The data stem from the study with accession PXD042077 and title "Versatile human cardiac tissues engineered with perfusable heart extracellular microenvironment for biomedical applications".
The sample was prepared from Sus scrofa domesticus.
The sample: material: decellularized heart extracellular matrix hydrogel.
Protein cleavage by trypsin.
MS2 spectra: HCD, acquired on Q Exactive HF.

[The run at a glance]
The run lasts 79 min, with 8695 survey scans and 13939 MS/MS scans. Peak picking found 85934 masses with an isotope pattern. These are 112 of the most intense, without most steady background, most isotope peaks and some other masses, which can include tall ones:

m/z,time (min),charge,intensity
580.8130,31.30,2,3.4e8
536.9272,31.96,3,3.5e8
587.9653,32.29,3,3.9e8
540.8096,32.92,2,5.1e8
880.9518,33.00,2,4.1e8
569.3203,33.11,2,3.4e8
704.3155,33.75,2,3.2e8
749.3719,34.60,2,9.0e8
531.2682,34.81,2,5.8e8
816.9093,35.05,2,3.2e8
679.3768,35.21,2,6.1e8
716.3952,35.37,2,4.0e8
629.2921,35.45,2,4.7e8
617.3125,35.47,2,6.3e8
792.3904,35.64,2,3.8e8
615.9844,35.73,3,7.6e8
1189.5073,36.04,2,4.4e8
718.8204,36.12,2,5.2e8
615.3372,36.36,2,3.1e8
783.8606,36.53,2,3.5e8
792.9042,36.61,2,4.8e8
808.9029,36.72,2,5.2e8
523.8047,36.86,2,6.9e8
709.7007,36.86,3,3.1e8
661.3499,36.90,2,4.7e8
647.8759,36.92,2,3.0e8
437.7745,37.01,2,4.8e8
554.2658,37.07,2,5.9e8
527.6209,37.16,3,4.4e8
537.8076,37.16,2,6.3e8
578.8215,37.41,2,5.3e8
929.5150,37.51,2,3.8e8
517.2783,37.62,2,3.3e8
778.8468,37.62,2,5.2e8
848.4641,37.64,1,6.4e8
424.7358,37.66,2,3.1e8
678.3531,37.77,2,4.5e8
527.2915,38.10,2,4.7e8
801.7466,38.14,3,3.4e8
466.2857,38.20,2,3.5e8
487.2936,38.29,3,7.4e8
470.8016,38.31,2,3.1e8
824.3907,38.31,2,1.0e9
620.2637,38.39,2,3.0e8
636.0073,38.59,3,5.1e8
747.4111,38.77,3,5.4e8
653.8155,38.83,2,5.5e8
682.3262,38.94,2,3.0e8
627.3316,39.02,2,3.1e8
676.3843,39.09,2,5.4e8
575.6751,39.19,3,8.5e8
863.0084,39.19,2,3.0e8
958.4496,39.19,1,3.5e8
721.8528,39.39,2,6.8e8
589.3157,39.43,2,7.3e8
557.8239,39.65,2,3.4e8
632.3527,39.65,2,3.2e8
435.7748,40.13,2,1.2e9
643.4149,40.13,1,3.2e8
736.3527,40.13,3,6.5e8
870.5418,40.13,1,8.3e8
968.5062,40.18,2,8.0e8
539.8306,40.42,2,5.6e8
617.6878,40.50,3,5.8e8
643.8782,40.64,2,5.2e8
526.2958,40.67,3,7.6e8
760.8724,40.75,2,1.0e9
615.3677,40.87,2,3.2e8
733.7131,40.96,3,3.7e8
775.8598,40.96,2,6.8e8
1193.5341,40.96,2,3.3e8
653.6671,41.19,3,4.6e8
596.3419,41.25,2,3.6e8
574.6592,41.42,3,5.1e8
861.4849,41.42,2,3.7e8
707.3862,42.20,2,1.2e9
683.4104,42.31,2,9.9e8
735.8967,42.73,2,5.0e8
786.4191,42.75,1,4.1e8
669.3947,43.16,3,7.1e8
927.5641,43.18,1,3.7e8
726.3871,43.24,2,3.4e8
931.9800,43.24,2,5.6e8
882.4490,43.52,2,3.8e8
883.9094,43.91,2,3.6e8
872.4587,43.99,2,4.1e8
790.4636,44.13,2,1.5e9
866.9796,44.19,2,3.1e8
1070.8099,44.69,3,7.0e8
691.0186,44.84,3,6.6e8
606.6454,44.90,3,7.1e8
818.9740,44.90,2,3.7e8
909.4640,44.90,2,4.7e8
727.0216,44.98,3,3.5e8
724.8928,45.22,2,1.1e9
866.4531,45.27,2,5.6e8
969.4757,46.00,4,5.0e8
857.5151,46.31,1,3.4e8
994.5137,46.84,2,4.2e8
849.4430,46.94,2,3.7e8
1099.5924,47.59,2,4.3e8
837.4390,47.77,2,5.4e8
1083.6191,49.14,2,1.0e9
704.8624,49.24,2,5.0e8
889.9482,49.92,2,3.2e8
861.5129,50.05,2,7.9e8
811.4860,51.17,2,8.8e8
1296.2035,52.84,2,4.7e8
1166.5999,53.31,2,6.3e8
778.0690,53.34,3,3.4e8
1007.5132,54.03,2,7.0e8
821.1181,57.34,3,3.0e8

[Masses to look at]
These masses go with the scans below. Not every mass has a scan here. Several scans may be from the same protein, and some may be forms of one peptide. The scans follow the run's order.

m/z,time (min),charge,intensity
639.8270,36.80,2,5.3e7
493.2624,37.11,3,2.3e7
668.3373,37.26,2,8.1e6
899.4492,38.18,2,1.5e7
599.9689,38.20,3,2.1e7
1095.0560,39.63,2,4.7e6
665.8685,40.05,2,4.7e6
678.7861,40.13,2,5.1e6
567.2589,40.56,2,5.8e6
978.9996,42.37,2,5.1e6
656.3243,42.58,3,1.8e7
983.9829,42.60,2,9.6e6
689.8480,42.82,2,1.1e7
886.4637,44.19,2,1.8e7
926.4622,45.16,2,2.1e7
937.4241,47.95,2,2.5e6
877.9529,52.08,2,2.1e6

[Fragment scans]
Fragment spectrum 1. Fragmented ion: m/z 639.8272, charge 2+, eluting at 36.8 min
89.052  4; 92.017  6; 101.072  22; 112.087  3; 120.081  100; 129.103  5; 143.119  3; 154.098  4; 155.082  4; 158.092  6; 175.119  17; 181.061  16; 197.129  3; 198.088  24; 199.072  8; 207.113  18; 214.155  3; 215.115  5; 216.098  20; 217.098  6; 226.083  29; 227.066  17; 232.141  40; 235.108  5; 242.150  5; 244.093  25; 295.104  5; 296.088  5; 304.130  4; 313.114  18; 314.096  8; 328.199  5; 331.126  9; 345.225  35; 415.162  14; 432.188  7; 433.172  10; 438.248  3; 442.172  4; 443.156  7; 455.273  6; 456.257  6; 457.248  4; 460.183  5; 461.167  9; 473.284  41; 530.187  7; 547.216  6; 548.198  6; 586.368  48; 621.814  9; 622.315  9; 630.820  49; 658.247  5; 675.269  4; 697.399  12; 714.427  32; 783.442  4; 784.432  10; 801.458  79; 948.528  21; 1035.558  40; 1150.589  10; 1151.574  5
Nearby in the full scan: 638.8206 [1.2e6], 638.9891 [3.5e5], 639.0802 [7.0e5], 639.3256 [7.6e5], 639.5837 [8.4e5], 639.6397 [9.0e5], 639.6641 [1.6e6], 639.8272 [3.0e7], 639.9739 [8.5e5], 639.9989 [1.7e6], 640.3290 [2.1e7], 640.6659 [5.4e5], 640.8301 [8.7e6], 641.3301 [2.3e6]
Fragment assignments:
101.072	a_1
112.087	imm(R-NH3)
120.081	imm(F)
158.092	y_1-NH3
175.119	y_1
207.113	int SF-CO
214.155	int QL-CO
215.115	y_2-NH3
216.098	a_2
217.098	int SF-H2O
226.083	b_2-H2O
227.066	b_2-NH3
232.141	y_2
235.108	int SF
242.150	int QL
244.093	b_2
313.114	b_3-H2O
314.096	b_3-NH3
328.199	y_3-NH3
331.126	b_3
345.225	y_3
455.273	y_4-H2O
456.257	y_4-NH3
460.183	b_4-H2O
461.167	b_4-NH3
473.284	y_4
547.216	b_5-H2O
548.198	b_5-NH3
586.368	y_5
630.820	parent-H2O^2
675.269	b_6-H2O
697.399	y_6-NH3
714.427	y_6
783.442	y_7-H2O
784.432	y_7-NH3
801.458	y_7
948.528	y_8
1035.558	y_9
1150.589	y_10
Sequences that fit:
1. QDSFSQLQLGR - 99%
Source protein: Sorbin and SH3 domain-containing protein 1 isoform X1 (A0A481AWR3)

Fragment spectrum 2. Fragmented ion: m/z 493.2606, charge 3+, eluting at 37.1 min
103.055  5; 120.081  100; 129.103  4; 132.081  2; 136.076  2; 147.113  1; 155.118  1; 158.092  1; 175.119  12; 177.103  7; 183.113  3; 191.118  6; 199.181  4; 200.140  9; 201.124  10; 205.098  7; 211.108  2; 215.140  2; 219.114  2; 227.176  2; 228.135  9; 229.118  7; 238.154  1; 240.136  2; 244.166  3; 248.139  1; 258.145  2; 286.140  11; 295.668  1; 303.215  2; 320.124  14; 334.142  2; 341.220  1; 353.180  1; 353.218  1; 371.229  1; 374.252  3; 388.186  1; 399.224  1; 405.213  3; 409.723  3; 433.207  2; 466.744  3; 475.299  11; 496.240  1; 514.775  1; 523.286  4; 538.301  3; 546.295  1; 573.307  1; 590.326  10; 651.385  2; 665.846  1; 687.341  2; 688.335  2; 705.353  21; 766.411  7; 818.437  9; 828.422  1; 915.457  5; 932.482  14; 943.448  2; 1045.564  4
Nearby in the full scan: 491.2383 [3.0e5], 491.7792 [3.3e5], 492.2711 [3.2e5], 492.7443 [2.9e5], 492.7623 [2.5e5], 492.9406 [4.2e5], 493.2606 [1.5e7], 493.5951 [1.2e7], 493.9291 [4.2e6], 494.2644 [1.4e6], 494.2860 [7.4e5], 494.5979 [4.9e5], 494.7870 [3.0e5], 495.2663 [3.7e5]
Fragment assignments:
120.081	imm(F)
158.092	y_1-NH3
175.119	y_1
177.103	a_2
199.181	int LL-CO
200.140	int AK
201.124	int DL-CO
205.098	b_2
227.176	int LL
228.135	int LN
229.118	int DL
238.154	y_4^2
286.140	int GDL
295.668	y_5^2
303.215	y_2
320.124	b_3
341.220	int LLN
353.180	y_6^2
374.252	y_3
399.224	int GDLL
405.213	a_4
409.723	y_7^2
433.207	b_4
466.744	y_8^2
475.299	y_4
514.775	y_9-NH3^2
523.286	y_9^2
546.295	b_5
590.326	y_5
687.341	y_6-H2O
705.353	y_6
818.437	y_7
915.457	y_8-NH3
932.482	y_8
1045.564	y_9
Sequences that fit:
1. FGDLLNIDDTAKR - 99%
Source protein: Sorbin and SH3 domain-containing protein 1 isoform X1 (A0A481AWR3)

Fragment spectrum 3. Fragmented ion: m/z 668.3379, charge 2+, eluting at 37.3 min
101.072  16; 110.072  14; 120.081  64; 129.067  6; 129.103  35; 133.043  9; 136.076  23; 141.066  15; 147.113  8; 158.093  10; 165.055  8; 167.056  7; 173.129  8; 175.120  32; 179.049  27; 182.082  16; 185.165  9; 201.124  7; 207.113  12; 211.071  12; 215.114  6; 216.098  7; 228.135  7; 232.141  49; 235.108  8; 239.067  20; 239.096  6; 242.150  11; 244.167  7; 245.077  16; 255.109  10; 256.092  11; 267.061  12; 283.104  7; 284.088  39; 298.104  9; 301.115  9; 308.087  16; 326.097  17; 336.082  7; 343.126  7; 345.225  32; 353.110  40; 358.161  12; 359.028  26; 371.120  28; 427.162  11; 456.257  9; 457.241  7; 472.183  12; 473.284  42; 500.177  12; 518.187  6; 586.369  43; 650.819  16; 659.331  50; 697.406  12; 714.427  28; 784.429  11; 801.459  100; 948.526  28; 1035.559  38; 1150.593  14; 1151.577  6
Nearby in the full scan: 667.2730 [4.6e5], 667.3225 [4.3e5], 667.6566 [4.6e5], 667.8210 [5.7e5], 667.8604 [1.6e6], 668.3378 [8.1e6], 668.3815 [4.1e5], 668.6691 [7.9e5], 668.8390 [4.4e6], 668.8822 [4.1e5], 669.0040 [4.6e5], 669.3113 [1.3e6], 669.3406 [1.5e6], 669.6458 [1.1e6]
Compared with scan 1, the neutral mass is about 57.02 Da heavier. Recurring here: that scan's y_3, y_4, y_5, y_6, y_7, y_8, y_9 and y_10. Shifted by that mass: that scan's b_2 to 301.115.
Fragment assignments:
101.072	imm(Q)
120.081	imm(F)
158.093	a_1
175.120	y_1
207.113	int SF-CO
215.114	y_2-NH3
216.098	int SQ
232.141	y_2
235.108	int SF
242.150	int QL
283.104	b_2-H2O
284.088	b_2-NH3
301.115	b_2
345.225	y_3
371.120	b_3-NH3
456.257	y_4-NH3
457.241	int SQLQ
473.284	y_4
518.187	b_4-NH3
586.369	y_5
659.331	parent-H2O^2
697.406	y_6-NH3
714.427	y_6
784.429	y_7-NH3
801.459	y_7
948.526	y_8
1035.559	y_9
1150.593	y_10
Sequences that fit:
1. (cam)-QDSFSQLQLGR - 70%
2. QD(cam)SFSQLQLGR - 5%
3. another sequence or form - 25%
Source protein: Sorbin and SH3 domain-containing protein 1 isoform X1 (A0A481AWR3), if the peptide is right

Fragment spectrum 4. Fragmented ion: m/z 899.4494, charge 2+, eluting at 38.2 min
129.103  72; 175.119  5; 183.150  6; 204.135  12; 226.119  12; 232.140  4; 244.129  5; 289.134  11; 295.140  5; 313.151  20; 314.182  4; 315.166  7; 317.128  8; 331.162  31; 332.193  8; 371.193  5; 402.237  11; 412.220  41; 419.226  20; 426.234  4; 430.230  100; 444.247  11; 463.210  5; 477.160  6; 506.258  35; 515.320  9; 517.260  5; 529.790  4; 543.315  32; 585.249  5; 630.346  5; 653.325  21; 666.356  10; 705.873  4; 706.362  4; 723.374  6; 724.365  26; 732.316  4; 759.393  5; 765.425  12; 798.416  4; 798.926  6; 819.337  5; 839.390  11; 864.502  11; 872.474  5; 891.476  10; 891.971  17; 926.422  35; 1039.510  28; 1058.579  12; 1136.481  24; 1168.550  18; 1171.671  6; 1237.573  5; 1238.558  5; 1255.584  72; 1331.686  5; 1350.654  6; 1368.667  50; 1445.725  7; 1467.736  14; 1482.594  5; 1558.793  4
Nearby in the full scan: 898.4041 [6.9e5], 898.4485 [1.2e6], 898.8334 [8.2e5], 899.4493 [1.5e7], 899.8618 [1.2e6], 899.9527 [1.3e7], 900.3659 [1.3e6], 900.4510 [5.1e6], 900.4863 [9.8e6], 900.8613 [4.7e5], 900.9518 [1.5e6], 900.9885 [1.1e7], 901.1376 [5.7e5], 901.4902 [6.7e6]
Fragment assignments:
129.103	y_1-H2O
204.135	y_2
244.129	int DK
313.151	b_3-H2O
314.182	y_3-H2O
315.166	y_3-NH3
331.162	b_3
332.193	y_3
402.237	a_4
412.220	b_4-H2O
419.226	y_4
430.230	b_4
506.258	y_5
515.320	a_5
543.315	b_5
630.346	b_6
653.325	y_6
724.365	y_7
759.393	b_7
798.416	y_15^2
839.390	y_8
872.474	b_8
926.422	y_9
1039.510	y_10
1168.550	y_11
1237.573	y_12-H2O
1238.558	y_12-NH3
1255.584	y_12
1350.654	y_13-H2O
1368.667	y_13
1467.736	y_14
Sequences that fit:
1. SDKVISELSDAFSSQGK - 99%
Source protein: Sorbin and SH3 domain-containing protein 1 isoform X1 (A0A481AWR3)

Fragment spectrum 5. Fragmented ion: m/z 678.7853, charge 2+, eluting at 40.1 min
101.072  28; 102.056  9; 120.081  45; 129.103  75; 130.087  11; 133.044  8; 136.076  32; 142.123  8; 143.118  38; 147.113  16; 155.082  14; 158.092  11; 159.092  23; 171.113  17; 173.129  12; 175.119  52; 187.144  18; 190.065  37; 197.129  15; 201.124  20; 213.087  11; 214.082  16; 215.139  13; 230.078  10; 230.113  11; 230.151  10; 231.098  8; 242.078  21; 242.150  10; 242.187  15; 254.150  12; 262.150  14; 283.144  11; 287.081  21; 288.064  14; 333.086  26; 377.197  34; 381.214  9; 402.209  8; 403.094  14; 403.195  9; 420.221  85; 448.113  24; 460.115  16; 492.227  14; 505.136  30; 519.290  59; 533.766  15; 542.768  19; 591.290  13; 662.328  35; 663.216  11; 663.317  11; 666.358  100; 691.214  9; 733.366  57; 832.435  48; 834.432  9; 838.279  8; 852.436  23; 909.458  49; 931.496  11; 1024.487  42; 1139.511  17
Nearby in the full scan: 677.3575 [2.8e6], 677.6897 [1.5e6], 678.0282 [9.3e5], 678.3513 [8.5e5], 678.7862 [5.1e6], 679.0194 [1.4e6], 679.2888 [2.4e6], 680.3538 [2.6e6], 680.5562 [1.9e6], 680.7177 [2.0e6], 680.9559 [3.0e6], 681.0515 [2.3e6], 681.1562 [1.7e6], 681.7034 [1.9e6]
Fragment assignments:
120.081	imm(F)
133.044	imm(C(cam))
158.092	y_1-NH3
159.092	imm(W)
175.119	y_1
190.065	a_1
262.150	y_2
333.086	b_2
402.209	y_4-H2O
403.195	y_4-NH3
420.221	y_4
448.113	b_3
505.136	b_4
519.290	y_5
663.216	a_5
666.358	y_6
691.214	b_5
834.432	y_7-H2O
838.279	b_6
852.436	y_7
909.458	y_8
1024.487	y_9
1139.511	y_10
Sequences that fit:
1. (cam)-C(cam)DDGWFVGTSR - 90%
Source protein: Sorbin and SH3 domain-containing protein 1 isoform X1 (A0A481AWR3)

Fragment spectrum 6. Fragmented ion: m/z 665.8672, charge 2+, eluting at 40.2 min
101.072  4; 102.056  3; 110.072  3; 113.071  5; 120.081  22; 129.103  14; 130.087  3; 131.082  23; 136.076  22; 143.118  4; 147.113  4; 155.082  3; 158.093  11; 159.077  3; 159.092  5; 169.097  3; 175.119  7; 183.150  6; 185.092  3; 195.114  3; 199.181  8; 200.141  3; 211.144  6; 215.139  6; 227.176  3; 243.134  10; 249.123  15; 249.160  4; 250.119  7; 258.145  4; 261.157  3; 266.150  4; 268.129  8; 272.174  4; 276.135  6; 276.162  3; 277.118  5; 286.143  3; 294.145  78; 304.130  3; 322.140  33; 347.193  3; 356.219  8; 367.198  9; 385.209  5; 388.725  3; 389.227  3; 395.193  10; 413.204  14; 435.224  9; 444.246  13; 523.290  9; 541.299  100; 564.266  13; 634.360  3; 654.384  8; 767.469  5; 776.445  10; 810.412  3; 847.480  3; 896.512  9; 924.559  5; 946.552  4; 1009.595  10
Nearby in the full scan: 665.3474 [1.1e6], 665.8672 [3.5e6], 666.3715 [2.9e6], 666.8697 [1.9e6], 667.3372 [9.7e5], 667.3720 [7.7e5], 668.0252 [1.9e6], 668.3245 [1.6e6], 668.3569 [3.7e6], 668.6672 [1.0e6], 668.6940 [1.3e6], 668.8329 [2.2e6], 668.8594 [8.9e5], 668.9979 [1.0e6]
Fragment assignments:
102.056	imm(E)
129.103	y_1-H2O
130.087	y_1-NH3
131.082	a_1
136.076	imm(Y)
147.113	y_1
159.077	b_1
169.097	int PA
183.150	int LP-CO
195.114	int PP
199.181	int LL-CO
211.144	int LP
215.139	int IE-CO
227.176	int LL
243.134	int IE
258.145	y_2-H2O
266.150	int PPA
294.145	a_2
304.130	b_2-H2O
322.140	b_2
347.193	y_3
356.219	int IEL
395.193	int PPAE
435.224	b_3
444.246	y_4
523.290	y_5-H2O
541.299	y_5
564.266	b_4
654.384	y_6
767.469	y_7
896.512	y_8
1009.595	y_9
Sequences that fit:
1. (cam)-TYIELLPPAEK - 90%
Source protein: Sorbin and SH3 domain-containing protein 1 isoform X1 (A0A481AWR3)

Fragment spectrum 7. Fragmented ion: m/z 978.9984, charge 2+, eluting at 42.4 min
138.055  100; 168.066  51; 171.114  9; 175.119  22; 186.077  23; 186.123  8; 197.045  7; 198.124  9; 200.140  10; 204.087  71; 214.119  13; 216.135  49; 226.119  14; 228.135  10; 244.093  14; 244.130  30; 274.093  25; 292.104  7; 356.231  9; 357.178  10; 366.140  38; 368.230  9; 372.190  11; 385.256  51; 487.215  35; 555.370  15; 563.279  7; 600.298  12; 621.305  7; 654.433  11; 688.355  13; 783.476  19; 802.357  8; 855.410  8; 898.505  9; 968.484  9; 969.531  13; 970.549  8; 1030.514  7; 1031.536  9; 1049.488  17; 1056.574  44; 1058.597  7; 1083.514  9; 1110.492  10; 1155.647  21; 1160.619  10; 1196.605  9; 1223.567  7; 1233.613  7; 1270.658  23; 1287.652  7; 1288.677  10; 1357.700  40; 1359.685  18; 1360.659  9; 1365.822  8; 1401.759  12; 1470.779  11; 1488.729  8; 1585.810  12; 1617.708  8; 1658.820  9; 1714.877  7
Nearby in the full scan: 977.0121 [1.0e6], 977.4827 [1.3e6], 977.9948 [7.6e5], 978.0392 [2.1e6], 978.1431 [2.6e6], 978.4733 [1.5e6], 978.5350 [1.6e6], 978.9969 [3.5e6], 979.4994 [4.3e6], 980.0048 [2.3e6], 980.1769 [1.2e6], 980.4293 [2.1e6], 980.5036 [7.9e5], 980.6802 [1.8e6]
Fragment assignments:
171.114	int GI
175.119	y_1
200.140	int VQ-CO
216.135	a_2
226.119	b_2-H2O
228.135	int VQ
244.093	int QD
244.130	b_2
357.178	int QDL
368.230	y_3-NH3
372.190	b_3
385.256	y_3
487.215	b_4
555.370	y_5
600.298	b_5
654.433	y_6
783.476	y_7
802.357	b_7
898.505	y_8
969.531	y_9
1056.574	y_10
1155.647	y_11
1270.658	y_12
1357.700	y_13
1470.779	y_14
1585.810	y_15
Sequences that fit:
1. (cam)-SVQDLSDVSADEVGIPLR - 70%
2. another sequence or form - 30%
Source protein: Sorbin and SH3 domain-containing protein 1 isoform X1 (A0A481AWR3), if the peptide is right

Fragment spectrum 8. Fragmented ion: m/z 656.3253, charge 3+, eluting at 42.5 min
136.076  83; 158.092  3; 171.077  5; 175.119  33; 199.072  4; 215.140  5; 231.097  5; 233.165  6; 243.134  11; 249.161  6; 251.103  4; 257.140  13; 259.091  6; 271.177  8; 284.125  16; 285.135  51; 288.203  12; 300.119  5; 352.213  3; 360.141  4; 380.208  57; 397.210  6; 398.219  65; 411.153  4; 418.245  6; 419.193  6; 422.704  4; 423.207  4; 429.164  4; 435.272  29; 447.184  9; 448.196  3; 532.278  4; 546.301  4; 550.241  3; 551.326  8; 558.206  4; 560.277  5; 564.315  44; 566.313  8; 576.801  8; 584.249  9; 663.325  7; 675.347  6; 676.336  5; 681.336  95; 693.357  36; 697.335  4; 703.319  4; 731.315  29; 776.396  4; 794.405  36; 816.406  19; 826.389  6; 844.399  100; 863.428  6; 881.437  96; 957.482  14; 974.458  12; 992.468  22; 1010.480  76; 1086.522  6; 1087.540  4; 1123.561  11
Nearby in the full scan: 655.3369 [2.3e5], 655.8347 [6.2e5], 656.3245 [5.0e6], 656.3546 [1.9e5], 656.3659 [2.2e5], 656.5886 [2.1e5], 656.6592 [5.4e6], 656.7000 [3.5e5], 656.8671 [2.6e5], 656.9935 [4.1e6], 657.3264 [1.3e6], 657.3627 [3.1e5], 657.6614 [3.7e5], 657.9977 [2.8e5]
Fragment assignments:
136.076	imm(Y)
158.092	y_1-NH3
175.119	y_1
215.140	int LE-CO
231.097	int TE
243.134	int LE
257.140	a_2
259.091	int EE
271.177	y_2-NH3
284.125	int PAD
285.135	b_2
288.203	y_2
360.141	int TEE
380.208	b_3-H2O
397.210	int IPAD
398.219	b_3
418.245	y_3-NH3
422.704	b_7^2
435.272	y_3
546.301	y_4-H2O
564.315	y_4
566.313	b_5
663.325	b_6-H2O
675.347	y_5-H2O
676.336	y_5-NH3
681.336	b_6
693.357	y_5
776.396	y_6-H2O
794.405	y_6
816.406	a_7
826.389	b_7-H2O
844.399	b_7
863.428	y_7-H2O
881.437	y_7
957.482	b_8
992.468	y_8-H2O
1010.480	y_8
1086.522	b_9
1123.561	y_9
Sequences that fit:
1. HFIPADYLESTEEFIR - 99%
Source protein: Sorbin and SH3 domain-containing protein 1 isoform X1 (A0A481AWR3)

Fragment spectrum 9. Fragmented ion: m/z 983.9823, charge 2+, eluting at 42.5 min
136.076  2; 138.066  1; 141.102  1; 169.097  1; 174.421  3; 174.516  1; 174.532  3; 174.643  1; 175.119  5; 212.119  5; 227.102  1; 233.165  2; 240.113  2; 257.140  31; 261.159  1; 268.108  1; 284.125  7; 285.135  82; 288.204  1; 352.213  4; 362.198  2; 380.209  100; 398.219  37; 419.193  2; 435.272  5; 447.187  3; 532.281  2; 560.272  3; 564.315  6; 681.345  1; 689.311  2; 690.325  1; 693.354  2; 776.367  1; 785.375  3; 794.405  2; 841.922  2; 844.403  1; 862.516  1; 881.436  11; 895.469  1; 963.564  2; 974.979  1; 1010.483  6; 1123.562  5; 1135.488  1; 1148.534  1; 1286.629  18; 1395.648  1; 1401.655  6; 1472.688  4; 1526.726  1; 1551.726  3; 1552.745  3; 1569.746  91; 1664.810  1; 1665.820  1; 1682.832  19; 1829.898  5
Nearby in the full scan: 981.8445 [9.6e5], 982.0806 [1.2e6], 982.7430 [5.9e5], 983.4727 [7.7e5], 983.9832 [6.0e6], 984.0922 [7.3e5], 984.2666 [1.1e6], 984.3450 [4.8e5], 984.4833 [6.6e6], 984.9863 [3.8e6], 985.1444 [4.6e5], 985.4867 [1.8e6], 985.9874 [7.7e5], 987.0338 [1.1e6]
The same neutral mass as scan 8, in a different charge state and at about the same time. The peaks in common include that scan's y_2, y_3, y_4, y_5, y_6, y_7, y_8 and y_9.
Fragment assignments:
136.076	imm(Y)
141.102	int PA-CO
169.097	int PA
175.119	y_1
233.165	int FI-CO
257.140	a_2
261.159	int FI
284.125	int PAD
285.135	b_2
288.204	y_2
380.209	b_3-H2O
398.219	b_3
435.272	y_3
447.187	int PADY
560.272	int PADYL
564.315	y_4
689.311	int PADYLE
693.354	y_5
776.367	y_13-H2O^2
785.375	y_13^2
794.405	y_6
841.922	y_14^2
844.403	b_7
881.436	y_7
974.979	parent-H2O^2
1010.483	y_8
1123.562	y_9
1286.629	y_10
1401.655	y_11
1472.688	y_12
1551.726	y_13-H2O
1569.746	y_13
1664.810	y_14-H2O
1665.820	y_14-H2O+i
1682.832	y_14
1829.898	y_15
Sequences that fit:
1. HFIPADYLESTEEFIR - 99%
Source protein: Sorbin and SH3 domain-containing protein 1 isoform X1 (A0A481AWR3)

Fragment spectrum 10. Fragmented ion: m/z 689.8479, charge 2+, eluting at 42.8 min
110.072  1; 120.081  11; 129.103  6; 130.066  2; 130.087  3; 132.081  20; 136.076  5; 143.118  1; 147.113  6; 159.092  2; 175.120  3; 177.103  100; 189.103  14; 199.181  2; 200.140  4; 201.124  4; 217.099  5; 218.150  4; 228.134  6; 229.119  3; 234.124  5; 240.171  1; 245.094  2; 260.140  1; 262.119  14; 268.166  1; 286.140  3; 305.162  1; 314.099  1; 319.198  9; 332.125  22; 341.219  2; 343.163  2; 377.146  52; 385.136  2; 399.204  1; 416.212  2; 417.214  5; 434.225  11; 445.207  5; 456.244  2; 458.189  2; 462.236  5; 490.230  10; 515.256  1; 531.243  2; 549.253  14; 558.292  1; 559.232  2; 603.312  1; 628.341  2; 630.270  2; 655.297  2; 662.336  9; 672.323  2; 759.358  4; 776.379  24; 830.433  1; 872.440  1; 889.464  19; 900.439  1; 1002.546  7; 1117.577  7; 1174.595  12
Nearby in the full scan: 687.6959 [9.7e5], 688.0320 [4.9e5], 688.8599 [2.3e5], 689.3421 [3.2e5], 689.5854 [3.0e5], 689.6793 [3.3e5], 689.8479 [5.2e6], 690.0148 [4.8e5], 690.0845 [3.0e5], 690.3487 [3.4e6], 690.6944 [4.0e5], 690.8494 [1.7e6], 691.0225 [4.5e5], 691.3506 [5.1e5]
Fragment assignments:
120.081	imm(F)
129.103	y_1-H2O
130.087	y_1-NH3
147.113	y_1
177.103	a_1
200.140	y_2-H2O
201.124	y_2-NH3
218.150	y_2
228.134	int LN
229.119	int DL
234.124	a_2
262.119	b_2
286.140	int GDL
319.198	y_3
341.219	int LLN
343.163	int NID
377.146	b_3
416.212	y_4-H2O
434.225	y_4
456.244	int DLLN
458.189	int NIDD
462.236	a_4
490.230	b_4
531.243	y_5-H2O
549.253	y_5
603.312	b_5
662.336	y_6
759.358	y_7-NH3
776.379	y_7
872.440	y_8-NH3
889.464	y_8
1002.546	y_9
1117.577	y_10
1174.595	y_11
Sequences that fit:
1. (cam)-FGDLLNIDDTAK - 90%
Source protein: Sorbin and SH3 domain-containing protein 1 isoform X1 (A0A481AWR3)

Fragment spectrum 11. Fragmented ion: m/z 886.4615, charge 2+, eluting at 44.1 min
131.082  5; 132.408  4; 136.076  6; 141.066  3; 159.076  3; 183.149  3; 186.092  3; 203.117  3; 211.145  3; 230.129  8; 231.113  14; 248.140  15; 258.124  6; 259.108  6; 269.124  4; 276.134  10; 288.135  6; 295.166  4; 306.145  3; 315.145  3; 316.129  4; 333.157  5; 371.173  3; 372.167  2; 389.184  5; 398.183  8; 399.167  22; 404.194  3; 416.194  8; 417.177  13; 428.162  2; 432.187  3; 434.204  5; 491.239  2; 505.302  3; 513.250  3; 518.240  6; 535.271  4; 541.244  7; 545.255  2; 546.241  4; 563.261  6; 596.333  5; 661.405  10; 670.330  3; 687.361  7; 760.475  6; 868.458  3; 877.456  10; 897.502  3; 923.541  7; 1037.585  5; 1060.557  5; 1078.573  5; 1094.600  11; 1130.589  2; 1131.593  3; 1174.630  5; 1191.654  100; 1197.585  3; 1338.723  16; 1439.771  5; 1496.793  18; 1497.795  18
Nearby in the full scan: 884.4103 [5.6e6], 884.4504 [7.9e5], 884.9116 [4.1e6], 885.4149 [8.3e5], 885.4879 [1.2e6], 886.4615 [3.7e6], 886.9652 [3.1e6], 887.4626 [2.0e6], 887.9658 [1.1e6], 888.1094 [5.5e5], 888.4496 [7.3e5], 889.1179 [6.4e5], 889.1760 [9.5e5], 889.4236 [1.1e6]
Fragment assignments:
131.082	int GT-CO
136.076	imm(Y)
141.066	int GT-H2O
159.076	int GT
183.149	int PL-CO
211.145	int PL
248.140	a_2
258.124	b_2-H2O
259.108	b_2-NH3
269.124	int PGN
276.134	b_2
288.135	int FGT-H2O
295.166	y_2
306.145	int FGT
315.145	b_3-H2O
316.129	b_3-NH3
333.157	b_3
416.194	b_4-H2O
417.177	b_4-NH3
432.187	int PGNY
434.204	b_4
505.302	y_4
563.261	b_5-H2O
596.333	y_10^2
661.405	y_5
687.361	int PGNYVR
760.475	y_6
877.456	parent-H2O^2
923.541	y_7
1037.585	y_8
1094.600	y_9
1174.630	y_10-NH3
1191.654	y_10
1338.723	y_11
1439.771	y_12
1496.793	y_13
1497.795	y_13+i
Sequences that fit:
1. QFGTFPGNYVRPLYL - 99%
Source protein: Sorbin and SH3 domain-containing protein 1 isoform X1 (A0A481AWR3)

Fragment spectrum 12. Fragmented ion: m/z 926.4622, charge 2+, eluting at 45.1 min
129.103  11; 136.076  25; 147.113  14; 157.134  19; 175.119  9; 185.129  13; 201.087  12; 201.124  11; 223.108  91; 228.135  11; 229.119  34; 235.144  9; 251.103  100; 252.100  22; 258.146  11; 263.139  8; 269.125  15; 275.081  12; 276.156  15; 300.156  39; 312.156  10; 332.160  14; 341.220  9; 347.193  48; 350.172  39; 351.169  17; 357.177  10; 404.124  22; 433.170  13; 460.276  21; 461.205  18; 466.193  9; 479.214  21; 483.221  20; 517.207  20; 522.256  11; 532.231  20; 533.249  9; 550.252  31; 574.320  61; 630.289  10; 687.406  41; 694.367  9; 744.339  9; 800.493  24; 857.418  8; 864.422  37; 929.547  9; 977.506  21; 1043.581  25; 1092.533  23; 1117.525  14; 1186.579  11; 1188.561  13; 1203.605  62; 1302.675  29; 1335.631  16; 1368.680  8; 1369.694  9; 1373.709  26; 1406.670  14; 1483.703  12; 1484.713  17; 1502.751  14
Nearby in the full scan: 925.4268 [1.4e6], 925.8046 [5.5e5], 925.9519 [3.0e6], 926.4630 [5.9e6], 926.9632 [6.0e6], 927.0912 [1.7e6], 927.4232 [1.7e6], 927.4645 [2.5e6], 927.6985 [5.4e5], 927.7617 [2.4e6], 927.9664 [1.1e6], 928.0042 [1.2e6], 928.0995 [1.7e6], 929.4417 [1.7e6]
Fragment assignments:
129.103	y_1-H2O
136.076	imm(Y)
147.113	y_1
157.134	int IA-CO
185.129	int IA
201.087	int EA
201.124	int VE-CO
223.108	a_2
228.135	int IN
229.119	int VE
235.144	int YV-CO
251.103	b_2
258.146	y_2-H2O
263.139	int YV
275.081	int C(cam)N
276.156	y_2
300.156	int VEA
332.160	b_3-H2O
341.220	int IIN
347.193	y_3
350.172	b_3
357.177	int NEI
404.124	int C(cam)NE
460.276	y_4
461.205	b_4-H2O
479.214	b_4
517.207	int C(cam)NEI
522.256	a_5
550.252	b_5
574.320	y_5
687.406	y_6
800.493	y_7
1043.581	y_9
1186.579	y_10-NH3
1203.605	y_10
1302.675	y_11
1373.709	y_12
1502.751	y_13
Sequences that fit:
1. SYVEAVC(cam)NEIINIAEK - 99%
Source protein: Sorbin and SH3 domain-containing protein 1 isoform X1 (A0A481AWR3)

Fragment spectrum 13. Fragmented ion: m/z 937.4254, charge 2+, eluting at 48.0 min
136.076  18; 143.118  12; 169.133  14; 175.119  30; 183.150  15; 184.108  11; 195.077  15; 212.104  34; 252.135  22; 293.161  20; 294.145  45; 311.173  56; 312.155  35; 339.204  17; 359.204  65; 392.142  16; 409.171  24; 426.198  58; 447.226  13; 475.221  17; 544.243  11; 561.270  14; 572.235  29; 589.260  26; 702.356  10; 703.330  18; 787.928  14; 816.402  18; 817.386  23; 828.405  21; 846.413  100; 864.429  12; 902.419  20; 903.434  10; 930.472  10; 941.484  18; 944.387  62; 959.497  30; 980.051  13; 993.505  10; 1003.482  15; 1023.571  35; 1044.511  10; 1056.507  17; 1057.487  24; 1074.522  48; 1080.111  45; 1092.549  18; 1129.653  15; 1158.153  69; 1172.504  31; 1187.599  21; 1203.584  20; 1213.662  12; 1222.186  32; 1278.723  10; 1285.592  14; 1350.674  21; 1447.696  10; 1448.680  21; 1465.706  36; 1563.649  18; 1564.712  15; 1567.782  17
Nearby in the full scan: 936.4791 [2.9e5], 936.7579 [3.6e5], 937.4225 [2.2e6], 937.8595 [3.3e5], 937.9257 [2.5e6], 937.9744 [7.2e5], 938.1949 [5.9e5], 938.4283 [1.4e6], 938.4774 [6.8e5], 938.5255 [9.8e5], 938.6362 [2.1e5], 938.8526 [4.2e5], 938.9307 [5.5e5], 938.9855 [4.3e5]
Fragment assignments:
136.076	imm(Y)
175.119	y_1
184.108	a_2
195.077	b_2-NH3
212.104	b_2
293.161	b_3-H2O
294.145	b_3-NH3
311.173	b_3
312.155	int PVD
359.204	y_3
409.171	b_4-NH3
426.198	b_4
475.221	int PVDY
561.270	a_5
572.235	b_5-NH3
589.260	b_5
702.356	b_6
703.330	int PVDYID
817.386	b_7
846.413	y_8-H3PO4
930.472	b_8
944.387	y_8
959.497	y_9-H3PO4
1057.487	y_9
1074.522	y_10-H3PO4
1172.504	y_10
1187.599	y_11-H3PO4
1285.592	y_11
1350.674	y_12-H3PO4
1465.706	y_13-H3PO4
1563.649	y_13
Sequences that fit:
1. NPVDYIDLPFSSS(ph)PSR - 75%
2. NPVDYIDLPFSS(ph)SPSR - 10%
3. NPVDYIDLPFS(ph)SSPSR - 10%
Source protein: Sorbin and SH3 domain-containing protein 1 isoform X1 (A0A481AWR3)

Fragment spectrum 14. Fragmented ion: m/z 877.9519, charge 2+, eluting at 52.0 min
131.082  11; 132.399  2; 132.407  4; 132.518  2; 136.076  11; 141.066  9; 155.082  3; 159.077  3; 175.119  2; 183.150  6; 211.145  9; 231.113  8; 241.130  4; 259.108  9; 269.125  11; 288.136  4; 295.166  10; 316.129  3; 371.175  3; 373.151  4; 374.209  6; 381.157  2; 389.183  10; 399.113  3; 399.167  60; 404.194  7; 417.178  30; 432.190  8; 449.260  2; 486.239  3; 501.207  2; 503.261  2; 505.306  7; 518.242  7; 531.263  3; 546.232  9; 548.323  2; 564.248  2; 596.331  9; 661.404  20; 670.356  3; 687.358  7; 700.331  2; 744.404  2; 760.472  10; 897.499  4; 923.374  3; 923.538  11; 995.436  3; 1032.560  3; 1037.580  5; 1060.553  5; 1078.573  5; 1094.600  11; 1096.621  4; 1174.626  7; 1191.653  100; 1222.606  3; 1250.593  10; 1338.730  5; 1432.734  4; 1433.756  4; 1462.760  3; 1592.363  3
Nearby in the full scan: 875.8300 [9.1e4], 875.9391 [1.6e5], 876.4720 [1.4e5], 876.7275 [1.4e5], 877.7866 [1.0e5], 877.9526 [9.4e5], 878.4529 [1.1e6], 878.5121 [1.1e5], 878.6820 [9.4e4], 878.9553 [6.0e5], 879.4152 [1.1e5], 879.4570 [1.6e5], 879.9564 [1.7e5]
Against scan 11, this peptide measures about 17.02 Da lighter. Shared peaks include scan 11's y_5, y_6, y_7, y_8, y_9, y_10, y_10^2 and y_11. Shifted by that mass: that scan's b_2 to 259.108, b_3 to 316.129, b_4 to 417.178.
Fragment assignments:
131.082	int GT-CO
136.076	imm(Y)
141.066	int GT-H2O
155.082	int PG
159.077	int GT
183.150	int PL-CO
211.145	int PL
231.113	a_2
259.108	b_2
269.125	int PGN
288.136	a_3
295.166	y_2
316.129	b_3
374.209	int PLY
389.183	a_4
399.167	b_4-H2O
417.178	b_4
432.190	int PGNY
505.306	y_4
546.232	b_5-H2O
564.248	b_5
596.331	y_10^2
661.404	y_5
687.358	int PGNYVR
760.472	y_6
923.538	y_7
995.436	b_9
1037.580	y_8
1094.600	y_9
1174.626	y_10-NH3
1191.653	y_10
1222.606	a_11
1250.593	b_11
1338.730	y_11
Sequences that fit:
1. (pyro)-QFGTFPGNYVRPLYL - 99%
Source protein: Sorbin and SH3 domain-containing protein 1 isoform X1 (A0A481AWR3)

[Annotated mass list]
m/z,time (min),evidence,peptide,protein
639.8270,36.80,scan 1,QDSFSQLQLGR,Sorbin and SH3 domain-containing protein 1 isoform X1 (A0A481AWR3)
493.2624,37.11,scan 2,FGDLLNIDDTAKR,Sorbin and SH3 domain-containing protein 1 isoform X1 (A0A481AWR3)
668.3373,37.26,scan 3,(cam)-QDSFSQLQLGR (uncertain),"Sorbin and SH3 domain-containing protein 1 isoform X1 (A0A481AWR3), if the peptide is right"
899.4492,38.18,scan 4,SDKVISELSDAFSSQGK,Sorbin and SH3 domain-containing protein 1 isoform X1 (A0A481AWR3)
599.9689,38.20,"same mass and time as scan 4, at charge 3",SDKVISELSDAFSSQGK,Sorbin and SH3 domain-containing protein 1 isoform X1 (A0A481AWR3)
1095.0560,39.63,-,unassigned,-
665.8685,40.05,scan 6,(cam)-TYIELLPPAEK,Sorbin and SH3 domain-containing protein 1 isoform X1 (A0A481AWR3)
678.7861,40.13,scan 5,(cam)-C(cam)DDGWFVGTSR,Sorbin and SH3 domain-containing protein 1 isoform X1 (A0A481AWR3)
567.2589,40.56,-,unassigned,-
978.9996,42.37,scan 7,(cam)-SVQDLSDVSADEVGIPLR (uncertain),"Sorbin and SH3 domain-containing protein 1 isoform X1 (A0A481AWR3), if the peptide is right"
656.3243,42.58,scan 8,HFIPADYLESTEEFIR,Sorbin and SH3 domain-containing protein 1 isoform X1 (A0A481AWR3)
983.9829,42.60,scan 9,HFIPADYLESTEEFIR,Sorbin and SH3 domain-containing protein 1 isoform X1 (A0A481AWR3)
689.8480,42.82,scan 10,(cam)-FGDLLNIDDTAK,Sorbin and SH3 domain-containing protein 1 isoform X1 (A0A481AWR3)
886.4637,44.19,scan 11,QFGTFPGNYVRPLYL,Sorbin and SH3 domain-containing protein 1 isoform X1 (A0A481AWR3)
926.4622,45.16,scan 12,SYVEAVC(cam)NEIINIAEK,Sorbin and SH3 domain-containing protein 1 isoform X1 (A0A481AWR3)
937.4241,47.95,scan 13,NPVDYIDLPFSSS(ph)PSR (site uncertain),Sorbin and SH3 domain-containing protein 1 isoform X1 (A0A481AWR3)
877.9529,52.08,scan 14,(pyro)-QFGTFPGNYVRPLYL,Sorbin and SH3 domain-containing protein 1 isoform X1 (A0A481AWR3)

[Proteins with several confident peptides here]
- Scans 1, 2, 4, 5, 6, 8, 9, 10, 11, 12, 13 and 14: 10 peptides of Sorbin and SH3 domain-containing protein 1 isoform X1 (A0A481AWR3). These scans cover residues 673-688, 734-746, 802-812, 890-905, 1046-1073, 1184-1199, 1281-1291 and 1295-1309 of its 1309 residues. Scans 3 and 7 may belong here too.